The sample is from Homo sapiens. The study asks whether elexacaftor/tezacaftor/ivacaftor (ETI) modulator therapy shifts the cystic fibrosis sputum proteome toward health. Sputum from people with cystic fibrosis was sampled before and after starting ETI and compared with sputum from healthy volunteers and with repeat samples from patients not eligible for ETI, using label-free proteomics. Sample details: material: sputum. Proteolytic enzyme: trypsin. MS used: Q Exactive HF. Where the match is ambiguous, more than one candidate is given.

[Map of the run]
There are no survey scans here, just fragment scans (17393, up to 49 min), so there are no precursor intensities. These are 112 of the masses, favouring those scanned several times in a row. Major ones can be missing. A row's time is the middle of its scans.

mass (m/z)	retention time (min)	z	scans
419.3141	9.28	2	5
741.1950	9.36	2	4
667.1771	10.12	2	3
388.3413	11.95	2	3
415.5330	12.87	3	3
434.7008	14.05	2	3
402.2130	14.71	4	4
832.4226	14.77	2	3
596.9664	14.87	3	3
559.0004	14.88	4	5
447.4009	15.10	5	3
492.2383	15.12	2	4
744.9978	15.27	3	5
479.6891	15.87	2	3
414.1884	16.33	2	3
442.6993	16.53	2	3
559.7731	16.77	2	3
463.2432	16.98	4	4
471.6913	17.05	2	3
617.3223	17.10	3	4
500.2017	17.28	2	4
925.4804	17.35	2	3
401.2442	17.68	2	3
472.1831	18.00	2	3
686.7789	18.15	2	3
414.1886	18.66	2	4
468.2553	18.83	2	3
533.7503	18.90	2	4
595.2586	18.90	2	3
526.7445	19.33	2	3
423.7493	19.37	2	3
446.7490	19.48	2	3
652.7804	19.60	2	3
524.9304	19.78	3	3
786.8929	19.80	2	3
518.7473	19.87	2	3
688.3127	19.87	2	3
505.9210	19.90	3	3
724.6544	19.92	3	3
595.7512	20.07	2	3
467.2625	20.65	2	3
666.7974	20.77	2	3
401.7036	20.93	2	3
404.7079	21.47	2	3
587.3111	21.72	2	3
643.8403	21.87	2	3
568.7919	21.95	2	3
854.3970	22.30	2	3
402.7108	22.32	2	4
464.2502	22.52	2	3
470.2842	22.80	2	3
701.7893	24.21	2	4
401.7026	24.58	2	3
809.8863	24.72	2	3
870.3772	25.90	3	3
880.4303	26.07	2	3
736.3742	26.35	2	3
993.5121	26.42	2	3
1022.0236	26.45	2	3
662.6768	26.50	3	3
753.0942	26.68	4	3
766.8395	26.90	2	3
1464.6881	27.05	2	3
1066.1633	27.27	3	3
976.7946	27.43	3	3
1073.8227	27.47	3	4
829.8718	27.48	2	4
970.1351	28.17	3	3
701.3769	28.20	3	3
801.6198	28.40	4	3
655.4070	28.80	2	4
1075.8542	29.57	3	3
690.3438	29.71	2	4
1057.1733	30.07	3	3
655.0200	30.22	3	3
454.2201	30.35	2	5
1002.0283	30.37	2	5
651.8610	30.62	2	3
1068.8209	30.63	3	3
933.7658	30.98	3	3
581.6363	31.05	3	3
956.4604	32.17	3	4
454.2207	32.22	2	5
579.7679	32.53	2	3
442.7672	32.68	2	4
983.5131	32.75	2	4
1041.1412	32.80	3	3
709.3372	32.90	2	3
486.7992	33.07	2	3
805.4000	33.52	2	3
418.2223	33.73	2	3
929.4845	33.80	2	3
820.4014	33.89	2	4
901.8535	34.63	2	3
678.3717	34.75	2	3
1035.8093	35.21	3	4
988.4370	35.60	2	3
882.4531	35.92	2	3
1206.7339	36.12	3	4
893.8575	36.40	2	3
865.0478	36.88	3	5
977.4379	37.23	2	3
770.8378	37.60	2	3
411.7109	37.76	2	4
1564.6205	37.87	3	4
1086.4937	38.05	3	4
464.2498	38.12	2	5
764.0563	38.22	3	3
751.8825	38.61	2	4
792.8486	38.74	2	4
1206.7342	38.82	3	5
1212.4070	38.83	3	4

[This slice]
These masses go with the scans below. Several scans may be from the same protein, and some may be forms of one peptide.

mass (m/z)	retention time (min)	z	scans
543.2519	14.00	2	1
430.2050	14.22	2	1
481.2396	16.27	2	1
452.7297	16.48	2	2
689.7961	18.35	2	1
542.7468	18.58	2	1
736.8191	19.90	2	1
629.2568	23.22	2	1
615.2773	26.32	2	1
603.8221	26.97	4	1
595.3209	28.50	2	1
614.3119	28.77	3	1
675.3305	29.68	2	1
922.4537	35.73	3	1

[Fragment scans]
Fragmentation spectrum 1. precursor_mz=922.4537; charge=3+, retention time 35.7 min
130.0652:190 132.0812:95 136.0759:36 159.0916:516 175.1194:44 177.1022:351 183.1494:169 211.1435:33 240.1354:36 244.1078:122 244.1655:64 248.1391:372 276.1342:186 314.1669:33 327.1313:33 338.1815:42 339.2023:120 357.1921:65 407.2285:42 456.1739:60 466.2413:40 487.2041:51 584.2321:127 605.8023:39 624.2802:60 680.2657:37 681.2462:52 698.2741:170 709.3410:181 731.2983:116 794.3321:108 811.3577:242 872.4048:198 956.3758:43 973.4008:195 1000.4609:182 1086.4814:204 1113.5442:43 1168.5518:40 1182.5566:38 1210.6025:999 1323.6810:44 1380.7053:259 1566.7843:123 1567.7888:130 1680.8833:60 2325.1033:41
Putative peptide: [+57.0215]-FAPDNEQNILWGLPLQYGWQYR
Certainty: 65%
Protein: Protein LEG1 homolog (LEG1, Q6P5S2), if the peptide is right
Identified fragments: [(136.0759, "immonium Y"), (159.0916, "immonium W"), (175.1194, "y1"), (177.1022, "a1"), (183.1494, "LP-28 internal"), (211.1435, "LP internal"), (244.1078, "WG internal"), (248.1391, "a2"), (276.1342, "b2"), (327.1313, "PDN internal"), (338.1815, "y2"), (339.2023, "PLQ internal"), (357.1921, "LWG internal"), (456.1739, "PDNE internal"), (466.2413, "y3"), (584.2321, "PDNEQ internal"), (605.8023, "y9^2+"), (698.2741, "PDNEQN internal"), (709.3410, "y5"), (731.2983, "b6"), (872.4048, "y6"), (956.3758, "b8-17"), (973.4008, "b8"), (1000.4609, "y7"), (1086.4814, "b9"), (1113.5442, "y8"), (1210.6025, "y9"), (1323.6810, "y10"), (1380.7053, "y11"), (1566.7843, "y12"), (1567.7888, "y12 iso1")]

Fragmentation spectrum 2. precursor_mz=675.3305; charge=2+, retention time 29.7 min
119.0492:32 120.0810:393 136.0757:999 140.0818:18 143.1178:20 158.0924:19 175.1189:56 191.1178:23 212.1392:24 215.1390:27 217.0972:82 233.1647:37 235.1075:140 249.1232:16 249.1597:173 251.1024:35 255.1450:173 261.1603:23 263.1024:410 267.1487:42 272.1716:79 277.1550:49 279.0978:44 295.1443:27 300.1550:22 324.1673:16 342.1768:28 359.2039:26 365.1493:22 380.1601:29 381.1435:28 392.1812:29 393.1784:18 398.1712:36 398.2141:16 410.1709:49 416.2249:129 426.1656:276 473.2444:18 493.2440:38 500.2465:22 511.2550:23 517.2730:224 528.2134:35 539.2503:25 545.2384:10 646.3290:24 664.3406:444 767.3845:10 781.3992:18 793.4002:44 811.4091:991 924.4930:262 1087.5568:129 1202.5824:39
Putative peptide: FDYIFFTGSPR
Certainty: 99%
Protein: Aldehyde dehydrogenase family 3 member B1 (ALDH3B1, P43353)
Identified fragments: [(120.0810, "immonium F"), (136.0757, "immonium Y"), (158.0924, "y1-17"), (175.1189, "y1"), (233.1647, "IF-28 internal"), (235.1075, "a2"), (249.1232, "FT internal"), (249.1597, "YI-28 internal"), (251.1024, "DY-28 internal"), (255.1450, "y2-17"), (261.1603, "IF internal"), (263.1024, "b2"), (267.1487, "FF-28 internal"), (272.1716, "y2"), (277.1550, "YI internal"), (279.0978, "DY internal"), (295.1443, "FF internal"), (342.1768, "y3-17"), (359.2039, "y3"), (392.1812, "DYI internal"), (393.1784, "FTGS internal"), (398.1712, "a3"), (398.2141, "y4-18"), (416.2249, "y4"), (426.1656, "b3"), (500.2465, "y5-17"), (511.2550, "a4"), (517.2730, "y5"), (539.2503, "b4"), (646.3290, "y6-18"), (664.3406, "y6"), (793.4002, "y7-18"), (811.4091, "y7"), (924.4930, "y8"), (1087.5568, "y9"), (1202.5824, "y10")]

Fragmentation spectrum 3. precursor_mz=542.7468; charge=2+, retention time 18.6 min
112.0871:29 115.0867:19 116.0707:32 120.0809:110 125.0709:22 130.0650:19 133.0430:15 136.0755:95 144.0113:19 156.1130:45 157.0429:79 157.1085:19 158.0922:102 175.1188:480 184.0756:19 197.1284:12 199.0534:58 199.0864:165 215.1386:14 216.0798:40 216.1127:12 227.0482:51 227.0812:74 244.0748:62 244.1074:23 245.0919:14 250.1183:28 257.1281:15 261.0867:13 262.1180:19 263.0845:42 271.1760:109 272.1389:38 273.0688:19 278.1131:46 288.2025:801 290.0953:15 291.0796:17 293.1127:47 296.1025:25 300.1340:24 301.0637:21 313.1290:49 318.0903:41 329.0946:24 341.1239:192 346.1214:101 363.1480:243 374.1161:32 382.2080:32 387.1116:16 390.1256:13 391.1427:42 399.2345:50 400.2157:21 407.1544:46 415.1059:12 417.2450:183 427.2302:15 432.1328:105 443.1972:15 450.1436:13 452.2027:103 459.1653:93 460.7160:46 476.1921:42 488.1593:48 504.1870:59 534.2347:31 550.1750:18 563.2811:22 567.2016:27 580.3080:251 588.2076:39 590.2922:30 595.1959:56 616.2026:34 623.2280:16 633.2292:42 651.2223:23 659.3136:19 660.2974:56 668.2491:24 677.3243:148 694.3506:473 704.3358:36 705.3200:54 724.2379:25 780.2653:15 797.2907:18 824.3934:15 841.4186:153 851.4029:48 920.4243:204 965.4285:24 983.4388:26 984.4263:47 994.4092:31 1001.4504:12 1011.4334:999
Putative peptide: GYC[+57.0215]WTELR
Certainty: 90%
Protein: Pannexin-2 (PANX2, Q96RD6)
Identified fragments: [(112.0871, "immonium R-17"), (133.0430, "immonium C(cam)"), (136.0755, "immonium Y"), (157.1085, "y1-18"), (158.0922, "y1-17"), (175.1188, "y1"), (271.1760, "y2-17"), (288.2025, "y2"), (399.2345, "y3-18"), (400.2157, "y3-17"), (417.2450, "y3"), (534.2347, "precursor-17^2+"), (567.2016, "b4"), (668.2491, "b5"), (797.2907, "b6")]

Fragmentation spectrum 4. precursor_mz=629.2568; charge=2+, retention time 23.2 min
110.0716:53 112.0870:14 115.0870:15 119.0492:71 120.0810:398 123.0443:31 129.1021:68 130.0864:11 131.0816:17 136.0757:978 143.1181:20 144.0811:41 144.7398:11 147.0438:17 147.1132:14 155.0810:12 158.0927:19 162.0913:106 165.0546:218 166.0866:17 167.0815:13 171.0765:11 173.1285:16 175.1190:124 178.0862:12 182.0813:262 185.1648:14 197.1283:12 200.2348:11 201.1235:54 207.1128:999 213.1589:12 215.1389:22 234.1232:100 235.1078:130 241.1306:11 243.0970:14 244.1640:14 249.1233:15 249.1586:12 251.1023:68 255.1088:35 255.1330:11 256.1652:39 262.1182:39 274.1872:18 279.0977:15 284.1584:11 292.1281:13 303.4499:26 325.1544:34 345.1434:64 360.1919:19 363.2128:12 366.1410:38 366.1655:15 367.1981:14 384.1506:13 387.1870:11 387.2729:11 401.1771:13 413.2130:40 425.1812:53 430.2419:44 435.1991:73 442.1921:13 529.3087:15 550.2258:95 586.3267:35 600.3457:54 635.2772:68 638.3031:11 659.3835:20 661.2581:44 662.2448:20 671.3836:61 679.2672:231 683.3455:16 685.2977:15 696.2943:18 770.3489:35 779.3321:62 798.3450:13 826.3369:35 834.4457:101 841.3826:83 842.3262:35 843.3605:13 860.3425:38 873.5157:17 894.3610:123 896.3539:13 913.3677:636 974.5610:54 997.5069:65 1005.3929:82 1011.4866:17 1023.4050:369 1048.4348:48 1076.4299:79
Putative peptide: SFEDRYDYY
Certainty: 99%
Protein: Protein LEG1 homolog (LEG1, Q6P5S2)
Identified fragments: [(112.0870, "immonium R-17"), (120.0810, "immonium F"), (136.0757, "immonium Y"), (182.0813, "y1"), (207.1128, "a2"), (235.1078, "b2"), (251.1023, "YD-28 internal"), (279.0977, "YD internal"), (345.1434, "y2"), (401.1771, "EDR internal"), (435.1991, "DRY internal"), (550.2258, "DRYD internal"), (635.2772, "b5"), (770.3489, "a6"), (779.3321, "y5"), (798.3450, "b6"), (894.3610, "y6"), (913.3677, "b7"), (1005.3929, "y7-18"), (1023.4050, "y7"), (1048.4348, "a8"), (1076.4299, "b8")]

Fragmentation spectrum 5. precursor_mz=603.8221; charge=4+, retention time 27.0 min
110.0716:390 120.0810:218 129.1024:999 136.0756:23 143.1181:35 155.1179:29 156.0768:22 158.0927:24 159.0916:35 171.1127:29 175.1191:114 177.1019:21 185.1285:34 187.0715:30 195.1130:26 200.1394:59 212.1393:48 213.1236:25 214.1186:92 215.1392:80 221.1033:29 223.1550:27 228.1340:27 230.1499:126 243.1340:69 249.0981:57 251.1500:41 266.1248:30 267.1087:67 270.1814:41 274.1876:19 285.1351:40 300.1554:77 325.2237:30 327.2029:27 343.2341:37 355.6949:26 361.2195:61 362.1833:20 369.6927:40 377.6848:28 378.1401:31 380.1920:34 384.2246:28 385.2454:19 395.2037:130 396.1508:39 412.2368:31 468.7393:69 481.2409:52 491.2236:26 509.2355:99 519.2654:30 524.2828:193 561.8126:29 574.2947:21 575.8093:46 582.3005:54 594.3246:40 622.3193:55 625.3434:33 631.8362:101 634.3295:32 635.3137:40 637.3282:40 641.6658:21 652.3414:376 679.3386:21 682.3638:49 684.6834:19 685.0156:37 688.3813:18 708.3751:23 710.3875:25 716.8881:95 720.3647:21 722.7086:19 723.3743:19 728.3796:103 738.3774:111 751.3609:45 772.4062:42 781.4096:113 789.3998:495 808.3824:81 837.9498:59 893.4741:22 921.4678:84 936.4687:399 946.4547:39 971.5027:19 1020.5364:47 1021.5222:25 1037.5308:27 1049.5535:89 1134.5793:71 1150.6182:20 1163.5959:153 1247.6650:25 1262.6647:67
Putative peptide: TKLEEHLEGIVNIFHQYSVR
Certainty: 98%
Protein: Protein S100-A12 (S100A12, P80511)
Identified fragments: [(110.0716, "immonium H"), (120.0810, "immonium F"), (136.0756, "immonium Y"), (143.1181, "GI-28 internal"), (158.0927, "y1-17"), (171.1127, "GI internal"), (175.1191, "y1"), (187.0715, "EG internal"), (200.1394, "NI-28 internal"), (212.1393, "b2-18"), (213.1236, "b2-17"), (214.1186, "VN internal"), (215.1392, "LE-28 internal"), (223.1550, "HL-28 internal"), (228.1340, "NI internal"), (230.1499, "b2"), (243.1340, "LE internal"), (249.0981, "EH-18 internal"), (251.1500, "HL internal"), (266.1248, "HQ internal"), (267.1087, "EH internal"), (270.1814, "GIV internal"), (274.1876, "y2"), (285.1351, "FH internal"), (300.1554, "LEG internal"), (325.2237, "b3-18"), (327.2029, "IVN internal"), (343.2341, "b3"), (361.2195, "y3"), (362.1833, "EHL-18 internal"), (369.6927, "b6^2+"), (378.1401, "EEH-18 internal"), (380.1920, "EHL internal"), (384.2246, "GIVN internal"), (395.2037, "y6^2+"), (396.1508, "EEH internal"), (468.7393, "y7^2+"), (509.2355, "LEEH internal"), (519.2654, "b9^2+"), (524.2828, "y4"), (575.8093, "b10^2+"), (582.3005, "y9^2+"), (625.3434, "b11^2+"), (631.8362, "y10^2+"), (634.3295, "y5-18"), (635.3137, "y5-17"), (652.3414, "y5"), (682.3638, "b12^2+"), (684.6834, "b17^3+"), (685.0156, "b17^3+ iso1"), (688.3813, "y11^2+"), (708.3751, "y12-17^2+"), (710.3875, "a6"), (716.8881, "y12^2+"), (720.3647, "b6-18"), (728.3796, "y18^3+"), (738.3774, "b6"), (772.4062, "y13-18^2+"), (781.4096, "y13^2+"), (789.3998, "y6"), (837.9498, "y14^2+"), (936.4687, "y7"), (1037.5308, "b9"), (1049.5535, "y8"), (1150.6182, "b10"), (1163.5959, "y9"), (1262.6647, "y10")]

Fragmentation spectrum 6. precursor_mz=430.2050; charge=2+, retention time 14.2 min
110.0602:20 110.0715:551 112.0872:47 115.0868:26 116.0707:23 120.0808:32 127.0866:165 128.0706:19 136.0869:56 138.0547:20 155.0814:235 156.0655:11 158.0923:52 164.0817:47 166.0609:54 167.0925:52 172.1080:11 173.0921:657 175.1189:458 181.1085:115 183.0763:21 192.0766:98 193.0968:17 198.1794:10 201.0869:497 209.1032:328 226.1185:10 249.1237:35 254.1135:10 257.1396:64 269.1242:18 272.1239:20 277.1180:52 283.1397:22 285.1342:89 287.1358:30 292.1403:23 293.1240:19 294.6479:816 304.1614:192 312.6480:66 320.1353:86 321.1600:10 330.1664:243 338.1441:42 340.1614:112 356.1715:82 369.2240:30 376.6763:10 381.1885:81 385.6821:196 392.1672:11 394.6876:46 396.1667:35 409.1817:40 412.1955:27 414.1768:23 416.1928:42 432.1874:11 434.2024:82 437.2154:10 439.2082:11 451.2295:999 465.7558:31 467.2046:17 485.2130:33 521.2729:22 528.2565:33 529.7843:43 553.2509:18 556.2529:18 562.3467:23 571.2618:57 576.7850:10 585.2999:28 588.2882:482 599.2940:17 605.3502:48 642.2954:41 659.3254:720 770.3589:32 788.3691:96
Putative peptide: AEAHFER
Certainty: 99%
Protein: Protein LEG1 homolog (LEG1, Q6P5S2)
Identified fragments: [(110.0715, "immonium H"), (112.0872, "immonium R-17"), (120.0808, "immonium F"), (158.0923, "y1-17"), (173.0921, "a2"), (175.1189, "y1"), (181.1085, "AH-28 internal"), (183.0763, "b2-18"), (201.0869, "b2"), (209.1032, "AH internal"), (249.1237, "FE-28 internal"), (254.1135, "b3-18"), (257.1396, "HF-28 internal"), (272.1239, "b3"), (277.1180, "FE internal"), (285.1342, "HF internal"), (287.1358, "y2-17"), (294.6479, "y4^2+"), (304.1614, "y2"), (320.1353, "EAH-18 internal"), (321.1600, "y5-18^2+"), (330.1664, "y5^2+"), (338.1441, "EAH internal"), (356.1715, "AHF internal"), (381.1885, "a4"), (385.6821, "y6-18^2+"), (394.6876, "y6^2+"), (396.1667, "HFE-18 internal"), (409.1817, "b4"), (414.1768, "HFE internal"), (434.2024, "y3-17"), (451.2295, "y3"), (485.2130, "EAHF internal"), (528.2565, "a5"), (556.2529, "b5"), (571.2618, "y4-17"), (588.2882, "y4"), (642.2954, "y5-17"), (659.3254, "y5"), (770.3589, "y6-18"), (788.3691, "y6")]

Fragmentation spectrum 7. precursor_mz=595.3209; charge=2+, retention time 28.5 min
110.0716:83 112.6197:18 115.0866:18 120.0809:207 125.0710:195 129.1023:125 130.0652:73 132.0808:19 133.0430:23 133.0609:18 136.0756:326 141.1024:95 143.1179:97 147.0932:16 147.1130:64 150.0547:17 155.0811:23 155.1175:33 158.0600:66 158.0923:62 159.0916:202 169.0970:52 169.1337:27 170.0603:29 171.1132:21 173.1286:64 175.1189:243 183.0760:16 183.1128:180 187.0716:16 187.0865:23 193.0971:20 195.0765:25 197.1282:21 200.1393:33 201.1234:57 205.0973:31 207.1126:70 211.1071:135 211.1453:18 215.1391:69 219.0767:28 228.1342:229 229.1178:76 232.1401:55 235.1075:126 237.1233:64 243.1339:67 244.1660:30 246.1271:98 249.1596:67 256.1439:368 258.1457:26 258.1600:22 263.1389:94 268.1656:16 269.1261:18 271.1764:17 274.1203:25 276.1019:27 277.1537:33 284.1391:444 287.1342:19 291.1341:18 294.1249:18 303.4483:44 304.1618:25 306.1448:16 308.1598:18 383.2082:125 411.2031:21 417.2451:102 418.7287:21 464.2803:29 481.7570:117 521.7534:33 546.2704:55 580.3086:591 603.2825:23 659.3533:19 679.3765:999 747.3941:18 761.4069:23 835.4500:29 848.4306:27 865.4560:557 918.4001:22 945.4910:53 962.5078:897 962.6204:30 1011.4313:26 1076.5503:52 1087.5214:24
Putative peptide: INPWVYLER
Certainty: 99%
Protein: Protein LEG1 homolog (LEG1, Q6P5S2)
Identified fragments: [(136.0756, "immonium Y"), (158.0923, "y1-17"), (159.0916, "immonium W"), (175.1189, "y1"), (200.1393, "a2"), (211.1071, "b2-17"), (215.1391, "LE-28 internal"), (228.1342, "b2"), (243.1339, "LE internal"), (249.1596, "YL-28 internal"), (256.1439, "PW-28 internal"), (263.1389, "VY internal"), (277.1537, "YL internal"), (284.1391, "PW internal"), (287.1342, "y2-17"), (304.1618, "y2"), (308.1598, "b3-17"), (383.2082, "PWV internal"), (417.2451, "y3"), (481.7570, "y7^2+"), (546.2704, "PWVY internal"), (580.3086, "y4"), (659.3533, "PWVYL internal"), (679.3765, "y5"), (848.4306, "y6-17"), (865.4560, "y6"), (945.4910, "y7-17"), (962.5078, "y7"), (1076.5503, "y8")]

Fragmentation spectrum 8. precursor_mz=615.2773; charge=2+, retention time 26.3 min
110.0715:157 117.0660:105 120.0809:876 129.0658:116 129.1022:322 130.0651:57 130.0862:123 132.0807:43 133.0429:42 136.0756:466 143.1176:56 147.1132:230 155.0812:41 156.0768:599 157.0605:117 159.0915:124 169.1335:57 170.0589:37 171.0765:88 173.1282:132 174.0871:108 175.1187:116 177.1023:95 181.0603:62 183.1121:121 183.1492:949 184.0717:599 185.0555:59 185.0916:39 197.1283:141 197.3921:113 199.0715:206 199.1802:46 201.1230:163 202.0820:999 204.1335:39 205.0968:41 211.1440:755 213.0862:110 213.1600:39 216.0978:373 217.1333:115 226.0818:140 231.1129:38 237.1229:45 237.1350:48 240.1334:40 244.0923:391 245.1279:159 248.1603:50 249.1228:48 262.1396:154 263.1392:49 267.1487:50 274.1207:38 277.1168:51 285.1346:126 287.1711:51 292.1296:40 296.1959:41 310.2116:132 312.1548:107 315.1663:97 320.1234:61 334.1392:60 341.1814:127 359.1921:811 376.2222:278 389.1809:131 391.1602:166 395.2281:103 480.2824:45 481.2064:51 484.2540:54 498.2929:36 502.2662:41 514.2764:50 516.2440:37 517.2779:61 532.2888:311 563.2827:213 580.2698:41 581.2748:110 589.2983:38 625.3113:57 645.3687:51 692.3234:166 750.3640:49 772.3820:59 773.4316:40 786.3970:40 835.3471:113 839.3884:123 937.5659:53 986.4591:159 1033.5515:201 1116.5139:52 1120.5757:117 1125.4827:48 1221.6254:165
Putative peptide: NEFFEGFPDK
Certainty: 99%
Protein: Protein S100-A4 (S100A4, P26447)
Identified fragments: [(120.0809, "immonium F"), (129.1022, "y1-18"), (130.0862, "y1-17"), (147.1132, "y1"), (216.0978, "a2"), (226.0818, "b2-18"), (244.0923, "b2"), (262.1396, "y2"), (334.1392, "FEG internal"), (341.1814, "y3-18"), (359.1921, "y3"), (391.1602, "b3"), (481.2064, "FFEG internal"), (563.2827, "y5"), (692.3234, "y6"), (839.3884, "y7"), (986.4591, "y8")]

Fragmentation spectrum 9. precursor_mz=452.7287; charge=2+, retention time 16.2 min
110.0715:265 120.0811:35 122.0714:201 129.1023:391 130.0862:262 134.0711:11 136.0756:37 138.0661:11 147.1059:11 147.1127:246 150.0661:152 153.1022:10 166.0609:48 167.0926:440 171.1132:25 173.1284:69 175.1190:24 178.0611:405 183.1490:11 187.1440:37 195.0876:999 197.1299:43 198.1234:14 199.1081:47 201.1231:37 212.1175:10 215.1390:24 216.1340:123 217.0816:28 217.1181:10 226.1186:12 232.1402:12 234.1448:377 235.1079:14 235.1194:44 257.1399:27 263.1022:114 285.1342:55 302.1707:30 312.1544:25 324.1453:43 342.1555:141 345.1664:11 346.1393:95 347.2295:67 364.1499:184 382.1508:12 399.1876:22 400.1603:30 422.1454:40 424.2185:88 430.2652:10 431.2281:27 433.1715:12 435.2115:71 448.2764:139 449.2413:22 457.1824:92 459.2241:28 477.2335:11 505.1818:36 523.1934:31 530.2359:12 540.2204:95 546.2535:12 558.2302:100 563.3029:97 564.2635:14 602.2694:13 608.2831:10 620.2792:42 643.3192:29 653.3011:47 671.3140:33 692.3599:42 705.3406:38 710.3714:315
Putative peptide: GHFDTLSK
Certainty: 99%
Protein: Protein S100-A12 (S100A12, P80511)
Identified fragments: [(110.0715, "immonium H"), (120.0811, "immonium F"), (129.1023, "y1-18"), (130.0862, "y1-17"), (147.1127, "y1"), (167.0926, "a2"), (173.1284, "LS-28 internal"), (187.1440, "TL-28 internal"), (195.0876, "b2"), (197.1299, "TL-18 internal"), (201.1231, "LS internal"), (215.1390, "TL internal"), (216.1340, "y2-18"), (217.0816, "DT internal"), (217.1181, "y2-17"), (234.1448, "y2"), (235.1079, "FD-28 internal"), (257.1399, "HF-28 internal"), (263.1022, "FD internal"), (285.1342, "HF internal"), (302.1707, "TLS internal"), (324.1453, "b3-18"), (342.1555, "b3"), (346.1393, "FDT-18 internal"), (347.2295, "y3"), (364.1499, "FDT internal"), (400.1603, "HFD internal"), (424.2185, "y7^2+"), (430.2652, "y4-18"), (448.2764, "y4"), (457.1824, "b4"), (477.2335, "FDTL internal"), (530.2359, "a5"), (540.2204, "b5-18"), (558.2302, "b5"), (563.3029, "y5"), (643.3192, "a6"), (653.3011, "b6-18"), (671.3140, "b6"), (692.3599, "y6-18"), (710.3714, "y6")]

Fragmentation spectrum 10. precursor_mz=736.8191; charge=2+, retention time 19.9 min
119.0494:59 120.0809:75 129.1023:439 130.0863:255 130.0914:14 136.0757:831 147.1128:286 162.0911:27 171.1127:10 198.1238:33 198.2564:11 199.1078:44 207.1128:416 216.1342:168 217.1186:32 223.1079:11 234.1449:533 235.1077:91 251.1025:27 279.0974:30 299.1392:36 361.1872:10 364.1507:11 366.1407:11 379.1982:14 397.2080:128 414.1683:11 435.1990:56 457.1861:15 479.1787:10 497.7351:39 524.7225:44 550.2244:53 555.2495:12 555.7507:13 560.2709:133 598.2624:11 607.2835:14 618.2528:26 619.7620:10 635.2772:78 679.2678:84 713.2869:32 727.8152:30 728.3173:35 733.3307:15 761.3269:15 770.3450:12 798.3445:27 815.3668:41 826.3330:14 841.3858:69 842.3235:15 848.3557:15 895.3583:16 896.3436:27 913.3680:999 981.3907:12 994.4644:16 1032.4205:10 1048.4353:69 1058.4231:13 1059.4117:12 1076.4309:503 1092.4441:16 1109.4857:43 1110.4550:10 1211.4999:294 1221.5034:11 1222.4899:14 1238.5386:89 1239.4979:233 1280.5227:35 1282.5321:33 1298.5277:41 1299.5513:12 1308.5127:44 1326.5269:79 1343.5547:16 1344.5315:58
Against scan 4, this peptide measures about 215.12 Da heavier. Recurring here: scan 4's b2, b5, b6, b7 and b8. Moved by the same mass: that scan's y1 to 397.2080 (y3 here), y2 to 560.2709 (y4 here), y5 to 994.4644 (y7 here), y6 to 1109.4857 (y8 here), y7 to 1238.5386 (y9 here).
Putative peptide: SFEDRYDYYSK
Certainty: 99%
Protein: Protein LEG1 homolog (LEG1, Q6P5S2)
Identified fragments: [(120.0809, "immonium F"), (129.1023, "y1-18"), (130.0863, "y1-17"), (136.0757, "immonium Y"), (147.1128, "y1"), (207.1128, "a2"), (216.1342, "y2-18"), (217.1186, "y2-17"), (223.1079, "YS-28 internal"), (234.1449, "y2"), (235.1077, "b2"), (251.1025, "YS internal"), (279.0974, "YD internal"), (364.1507, "b3"), (379.1982, "y3-18"), (397.2080, "y3"), (414.1683, "YYS internal"), (435.1990, "DRY internal"), (457.1861, "b7^2+"), (479.1787, "b4"), (497.7351, "y7^2+"), (550.2244, "DRYD internal"), (555.2495, "y8^2+"), (555.7507, "y8^2+ iso1"), (560.2709, "y4"), (598.2624, "RYDY internal"), (607.2835, "a5"), (618.2528, "b5-17"), (635.2772, "b5"), (727.8152, "precursor-18^2+"), (728.3173, "precursor-18^2+ iso1"), (770.3450, "a6"), (798.3445, "b6"), (895.3583, "b7-18"), (896.3436, "b7-17"), (913.3680, "b7"), (994.4644, "y7"), (1048.4353, "a8"), (1058.4231, "b8-18"), (1059.4117, "b8-17"), (1076.4309, "b8"), (1109.4857, "y8"), (1211.4999, "a9"), (1238.5386, "y9"), (1239.4979, "b9"), (1298.5277, "a10"), (1308.5127, "b10-18"), (1326.5269, "b10")]

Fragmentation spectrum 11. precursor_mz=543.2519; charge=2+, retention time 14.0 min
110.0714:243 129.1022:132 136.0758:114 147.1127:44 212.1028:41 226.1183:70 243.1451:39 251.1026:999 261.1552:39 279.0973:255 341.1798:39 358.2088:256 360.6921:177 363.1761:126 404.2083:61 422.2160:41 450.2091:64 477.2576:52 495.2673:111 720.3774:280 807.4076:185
Putative peptide: DYSPQHPNK
Certainty: 99%
Protein: Olfactomedin-4 (OLFM4, Q6UX06)
Identified fragments: [(110.0714, "immonium H"), (129.1022, "y1-18"), (136.0758, "immonium Y"), (147.1127, "y1"), (212.1028, "PN internal"), (226.1183, "PQ internal"), (243.1451, "y2-18"), (251.1026, "a2"), (261.1552, "y2"), (279.0973, "b2"), (341.1798, "y3-17"), (358.2088, "y3"), (360.6921, "y6^2+"), (363.1761, "PQH internal"), (404.2083, "y7^2+"), (450.2091, "SPQH internal"), (477.2576, "y4-18"), (495.2673, "y4"), (720.3774, "y6"), (807.4076, "y7")]

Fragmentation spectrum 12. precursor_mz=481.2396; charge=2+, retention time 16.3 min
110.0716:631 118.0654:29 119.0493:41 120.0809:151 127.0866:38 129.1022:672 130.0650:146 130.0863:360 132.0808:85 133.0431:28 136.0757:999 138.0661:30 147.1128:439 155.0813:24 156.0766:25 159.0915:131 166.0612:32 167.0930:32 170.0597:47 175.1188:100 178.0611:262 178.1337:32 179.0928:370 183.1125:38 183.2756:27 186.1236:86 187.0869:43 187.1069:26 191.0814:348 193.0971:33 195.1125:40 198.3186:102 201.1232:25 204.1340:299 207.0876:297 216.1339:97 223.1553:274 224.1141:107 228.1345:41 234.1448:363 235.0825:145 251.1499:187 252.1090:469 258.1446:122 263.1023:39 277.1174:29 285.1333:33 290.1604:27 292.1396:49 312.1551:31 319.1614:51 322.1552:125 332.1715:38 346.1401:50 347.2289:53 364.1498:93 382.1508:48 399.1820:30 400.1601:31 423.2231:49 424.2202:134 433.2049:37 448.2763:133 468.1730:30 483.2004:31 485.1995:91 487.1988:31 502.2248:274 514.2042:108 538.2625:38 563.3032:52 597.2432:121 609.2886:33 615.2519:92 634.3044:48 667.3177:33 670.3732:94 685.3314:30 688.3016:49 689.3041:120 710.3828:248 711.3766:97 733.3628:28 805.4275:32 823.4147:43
Against scan 9, the neutral mass is about 57.02 Da heavier. The peaks in common include that scan's y1, y2, y3, y4, y5 and y7^2+. Moved by the same mass: scan 9's b2 to 252.1090, b3 to 399.1820, b4 to 514.2042, b5 to 615.2519.
Putative peptide: [+57.0215]-GHFDTLSK
Certainty: 85%
Protein: Protein S100-A12 (S100A12, P80511)
Identified fragments: [(110.0716, "immonium H"), (120.0809, "immonium F"), (129.1022, "y1-18"), (130.0863, "y1-17"), (147.1128, "y1"), (216.1339, "y2-18"), (224.1141, "a2"), (234.1448, "y2"), (252.1090, "b2"), (346.1401, "FDT-18 internal"), (347.2289, "y3"), (364.1498, "FDT internal"), (399.1820, "b3"), (400.1601, "HFD internal"), (424.2202, "y7^2+"), (448.2763, "y4"), (514.2042, "b4"), (563.3032, "y5"), (597.2432, "b5-18"), (615.2519, "b5")]

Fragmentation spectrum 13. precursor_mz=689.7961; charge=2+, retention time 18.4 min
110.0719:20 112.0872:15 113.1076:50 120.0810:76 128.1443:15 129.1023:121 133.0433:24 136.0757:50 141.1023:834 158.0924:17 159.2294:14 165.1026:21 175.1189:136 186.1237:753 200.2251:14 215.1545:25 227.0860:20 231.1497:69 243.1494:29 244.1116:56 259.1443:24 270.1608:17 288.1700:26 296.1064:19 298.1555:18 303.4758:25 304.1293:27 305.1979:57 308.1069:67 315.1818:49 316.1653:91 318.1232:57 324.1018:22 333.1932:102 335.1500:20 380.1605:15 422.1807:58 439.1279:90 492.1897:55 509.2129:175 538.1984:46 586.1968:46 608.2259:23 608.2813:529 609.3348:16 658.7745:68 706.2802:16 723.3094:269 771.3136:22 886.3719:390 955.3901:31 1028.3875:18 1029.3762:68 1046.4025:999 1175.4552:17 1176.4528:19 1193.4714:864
Putative peptide: [+57.0215]-KFC[+57.0215]YDVSSC[+57.0215]R
Certainty: 90%
Protein: Protein LEG1 homolog (LEG1, Q6P5S2)
Identified fragments: [(112.0872, "immonium R-17"), (120.0810, "immonium F"), (133.0433, "immonium C(cam)"), (136.0757, "immonium Y"), (158.0924, "y1-17"), (175.1189, "y1"), (186.1237, "b1"), (296.1064, "C[+57.0215]Y-28 internal"), (305.1979, "a2"), (308.1069, "FC[+57.0215] internal"), (315.1818, "b2-18"), (316.1653, "b2-17"), (318.1232, "y2-17"), (324.1018, "C[+57.0215]Y internal"), (333.1932, "b2"), (335.1500, "y2"), (422.1807, "y3"), (439.1279, "C[+57.0215]YD internal"), (492.1897, "y4-17"), (509.2129, "y4"), (538.1984, "C[+57.0215]YDV internal"), (586.1968, "FC[+57.0215]YD internal"), (608.2813, "y5"), (706.2802, "y6-17"), (723.3094, "y6"), (771.3136, "b5"), (886.3719, "y7"), (1028.3875, "y8-18"), (1029.3762, "y8-17"), (1046.4025, "y8"), (1175.4552, "y9-18"), (1176.4528, "y9-17"), (1193.4714, "y9")]

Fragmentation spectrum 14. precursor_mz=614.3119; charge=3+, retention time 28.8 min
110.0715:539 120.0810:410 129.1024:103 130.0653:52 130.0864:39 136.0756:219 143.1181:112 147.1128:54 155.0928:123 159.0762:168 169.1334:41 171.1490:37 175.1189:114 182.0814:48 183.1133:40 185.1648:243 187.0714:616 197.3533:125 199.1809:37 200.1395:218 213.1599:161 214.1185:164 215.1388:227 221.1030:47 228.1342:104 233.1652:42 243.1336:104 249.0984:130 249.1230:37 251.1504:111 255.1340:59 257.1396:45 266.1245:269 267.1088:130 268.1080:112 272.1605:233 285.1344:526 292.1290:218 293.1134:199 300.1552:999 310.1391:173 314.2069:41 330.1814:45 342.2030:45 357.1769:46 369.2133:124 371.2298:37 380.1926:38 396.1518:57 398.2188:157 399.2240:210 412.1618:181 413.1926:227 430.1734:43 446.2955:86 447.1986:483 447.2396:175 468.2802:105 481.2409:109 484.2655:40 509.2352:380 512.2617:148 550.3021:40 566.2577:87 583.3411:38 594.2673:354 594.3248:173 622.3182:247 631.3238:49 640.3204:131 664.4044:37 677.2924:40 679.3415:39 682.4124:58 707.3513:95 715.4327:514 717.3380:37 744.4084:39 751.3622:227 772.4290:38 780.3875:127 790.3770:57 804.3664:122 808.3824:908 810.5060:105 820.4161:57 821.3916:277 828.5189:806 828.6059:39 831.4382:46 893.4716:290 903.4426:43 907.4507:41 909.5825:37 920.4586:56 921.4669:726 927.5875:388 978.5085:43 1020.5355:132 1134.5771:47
Putative peptide: LEEHLEGIVNIFHQY
Certainty: 99%
Protein: Protein S100-A12 (S100A12, P80511)
Identified fragments: [(110.0715, "immonium H"), (120.0810, "immonium F"), (136.0756, "immonium Y"), (182.0814, "y1"), (215.1388, "a2"), (243.1336, "b2"), (292.1290, "y2-18"), (293.1134, "y2-17"), (300.1552, "LEG internal"), (310.1391, "y2"), (380.1926, "EHL internal"), (396.1518, "EEH internal"), (398.2188, "IFH internal"), (399.2240, "EGIV internal"), (413.1926, "FHQ internal"), (430.1734, "y3-17"), (447.1986, "y3"), (481.2409, "a4"), (509.2352, "b4"), (512.2617, "NIFH internal"), (594.2673, "y4"), (594.3248, "a5"), (622.3182, "b5"), (707.3513, "y5"), (751.3622, "b6"), (780.3875, "a7"), (790.3770, "b7-18"), (804.3664, "y6-17"), (808.3824, "b7"), (821.3916, "y6"), (893.4716, "a8"), (920.4586, "y7"), (921.4669, "b8"), (1020.5355, "b9"), (1134.5771, "b10")]

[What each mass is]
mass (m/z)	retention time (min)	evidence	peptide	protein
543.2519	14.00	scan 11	DYSPQHPNK	OLFM4
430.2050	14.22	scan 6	AEAHFER	LEG1
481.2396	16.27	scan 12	[+57.0215]-GHFDTLSK	S100A12
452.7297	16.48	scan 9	GHFDTLSK	S100A12
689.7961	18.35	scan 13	[+57.0215]-KFC[+57.0215]YDVSSC[+57.0215]R	LEG1
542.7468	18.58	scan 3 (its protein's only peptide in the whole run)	GYC[+57.0215]WTELR	PANX2 (rests on one peptide)
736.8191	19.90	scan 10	SFEDRYDYYSK	LEG1
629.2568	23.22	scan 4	SFEDRYDYY	LEG1
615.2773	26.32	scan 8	NEFFEGFPDK	S100A4
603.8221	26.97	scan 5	TKLEEHLEGIVNIFHQYSVR	S100A12
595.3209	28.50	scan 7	INPWVYLER	LEG1
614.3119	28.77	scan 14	LEEHLEGIVNIFHQY	S100A12
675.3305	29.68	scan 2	FDYIFFTGSPR	ALDH3B1
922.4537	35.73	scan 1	[+57.0215]-FAPDNEQNILWGLPLQYGWQYR (uncertain)	LEG1, if the peptide is right

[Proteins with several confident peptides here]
- Scans 4, 6, 7, 10 and 13: 5 peptides of Protein LEG1 homolog (LEG1, Q6P5S2). These scans cover residues 52-60, 167-176 and 221-238 of its 330 residues. Scan 1 may belong here too.
- Scans 5, 9, 12 and 14: 3 peptides of Protein S100-A12 (S100A12, P80511). These scans cover residues 2-21 and 23-30 of its 92 residues.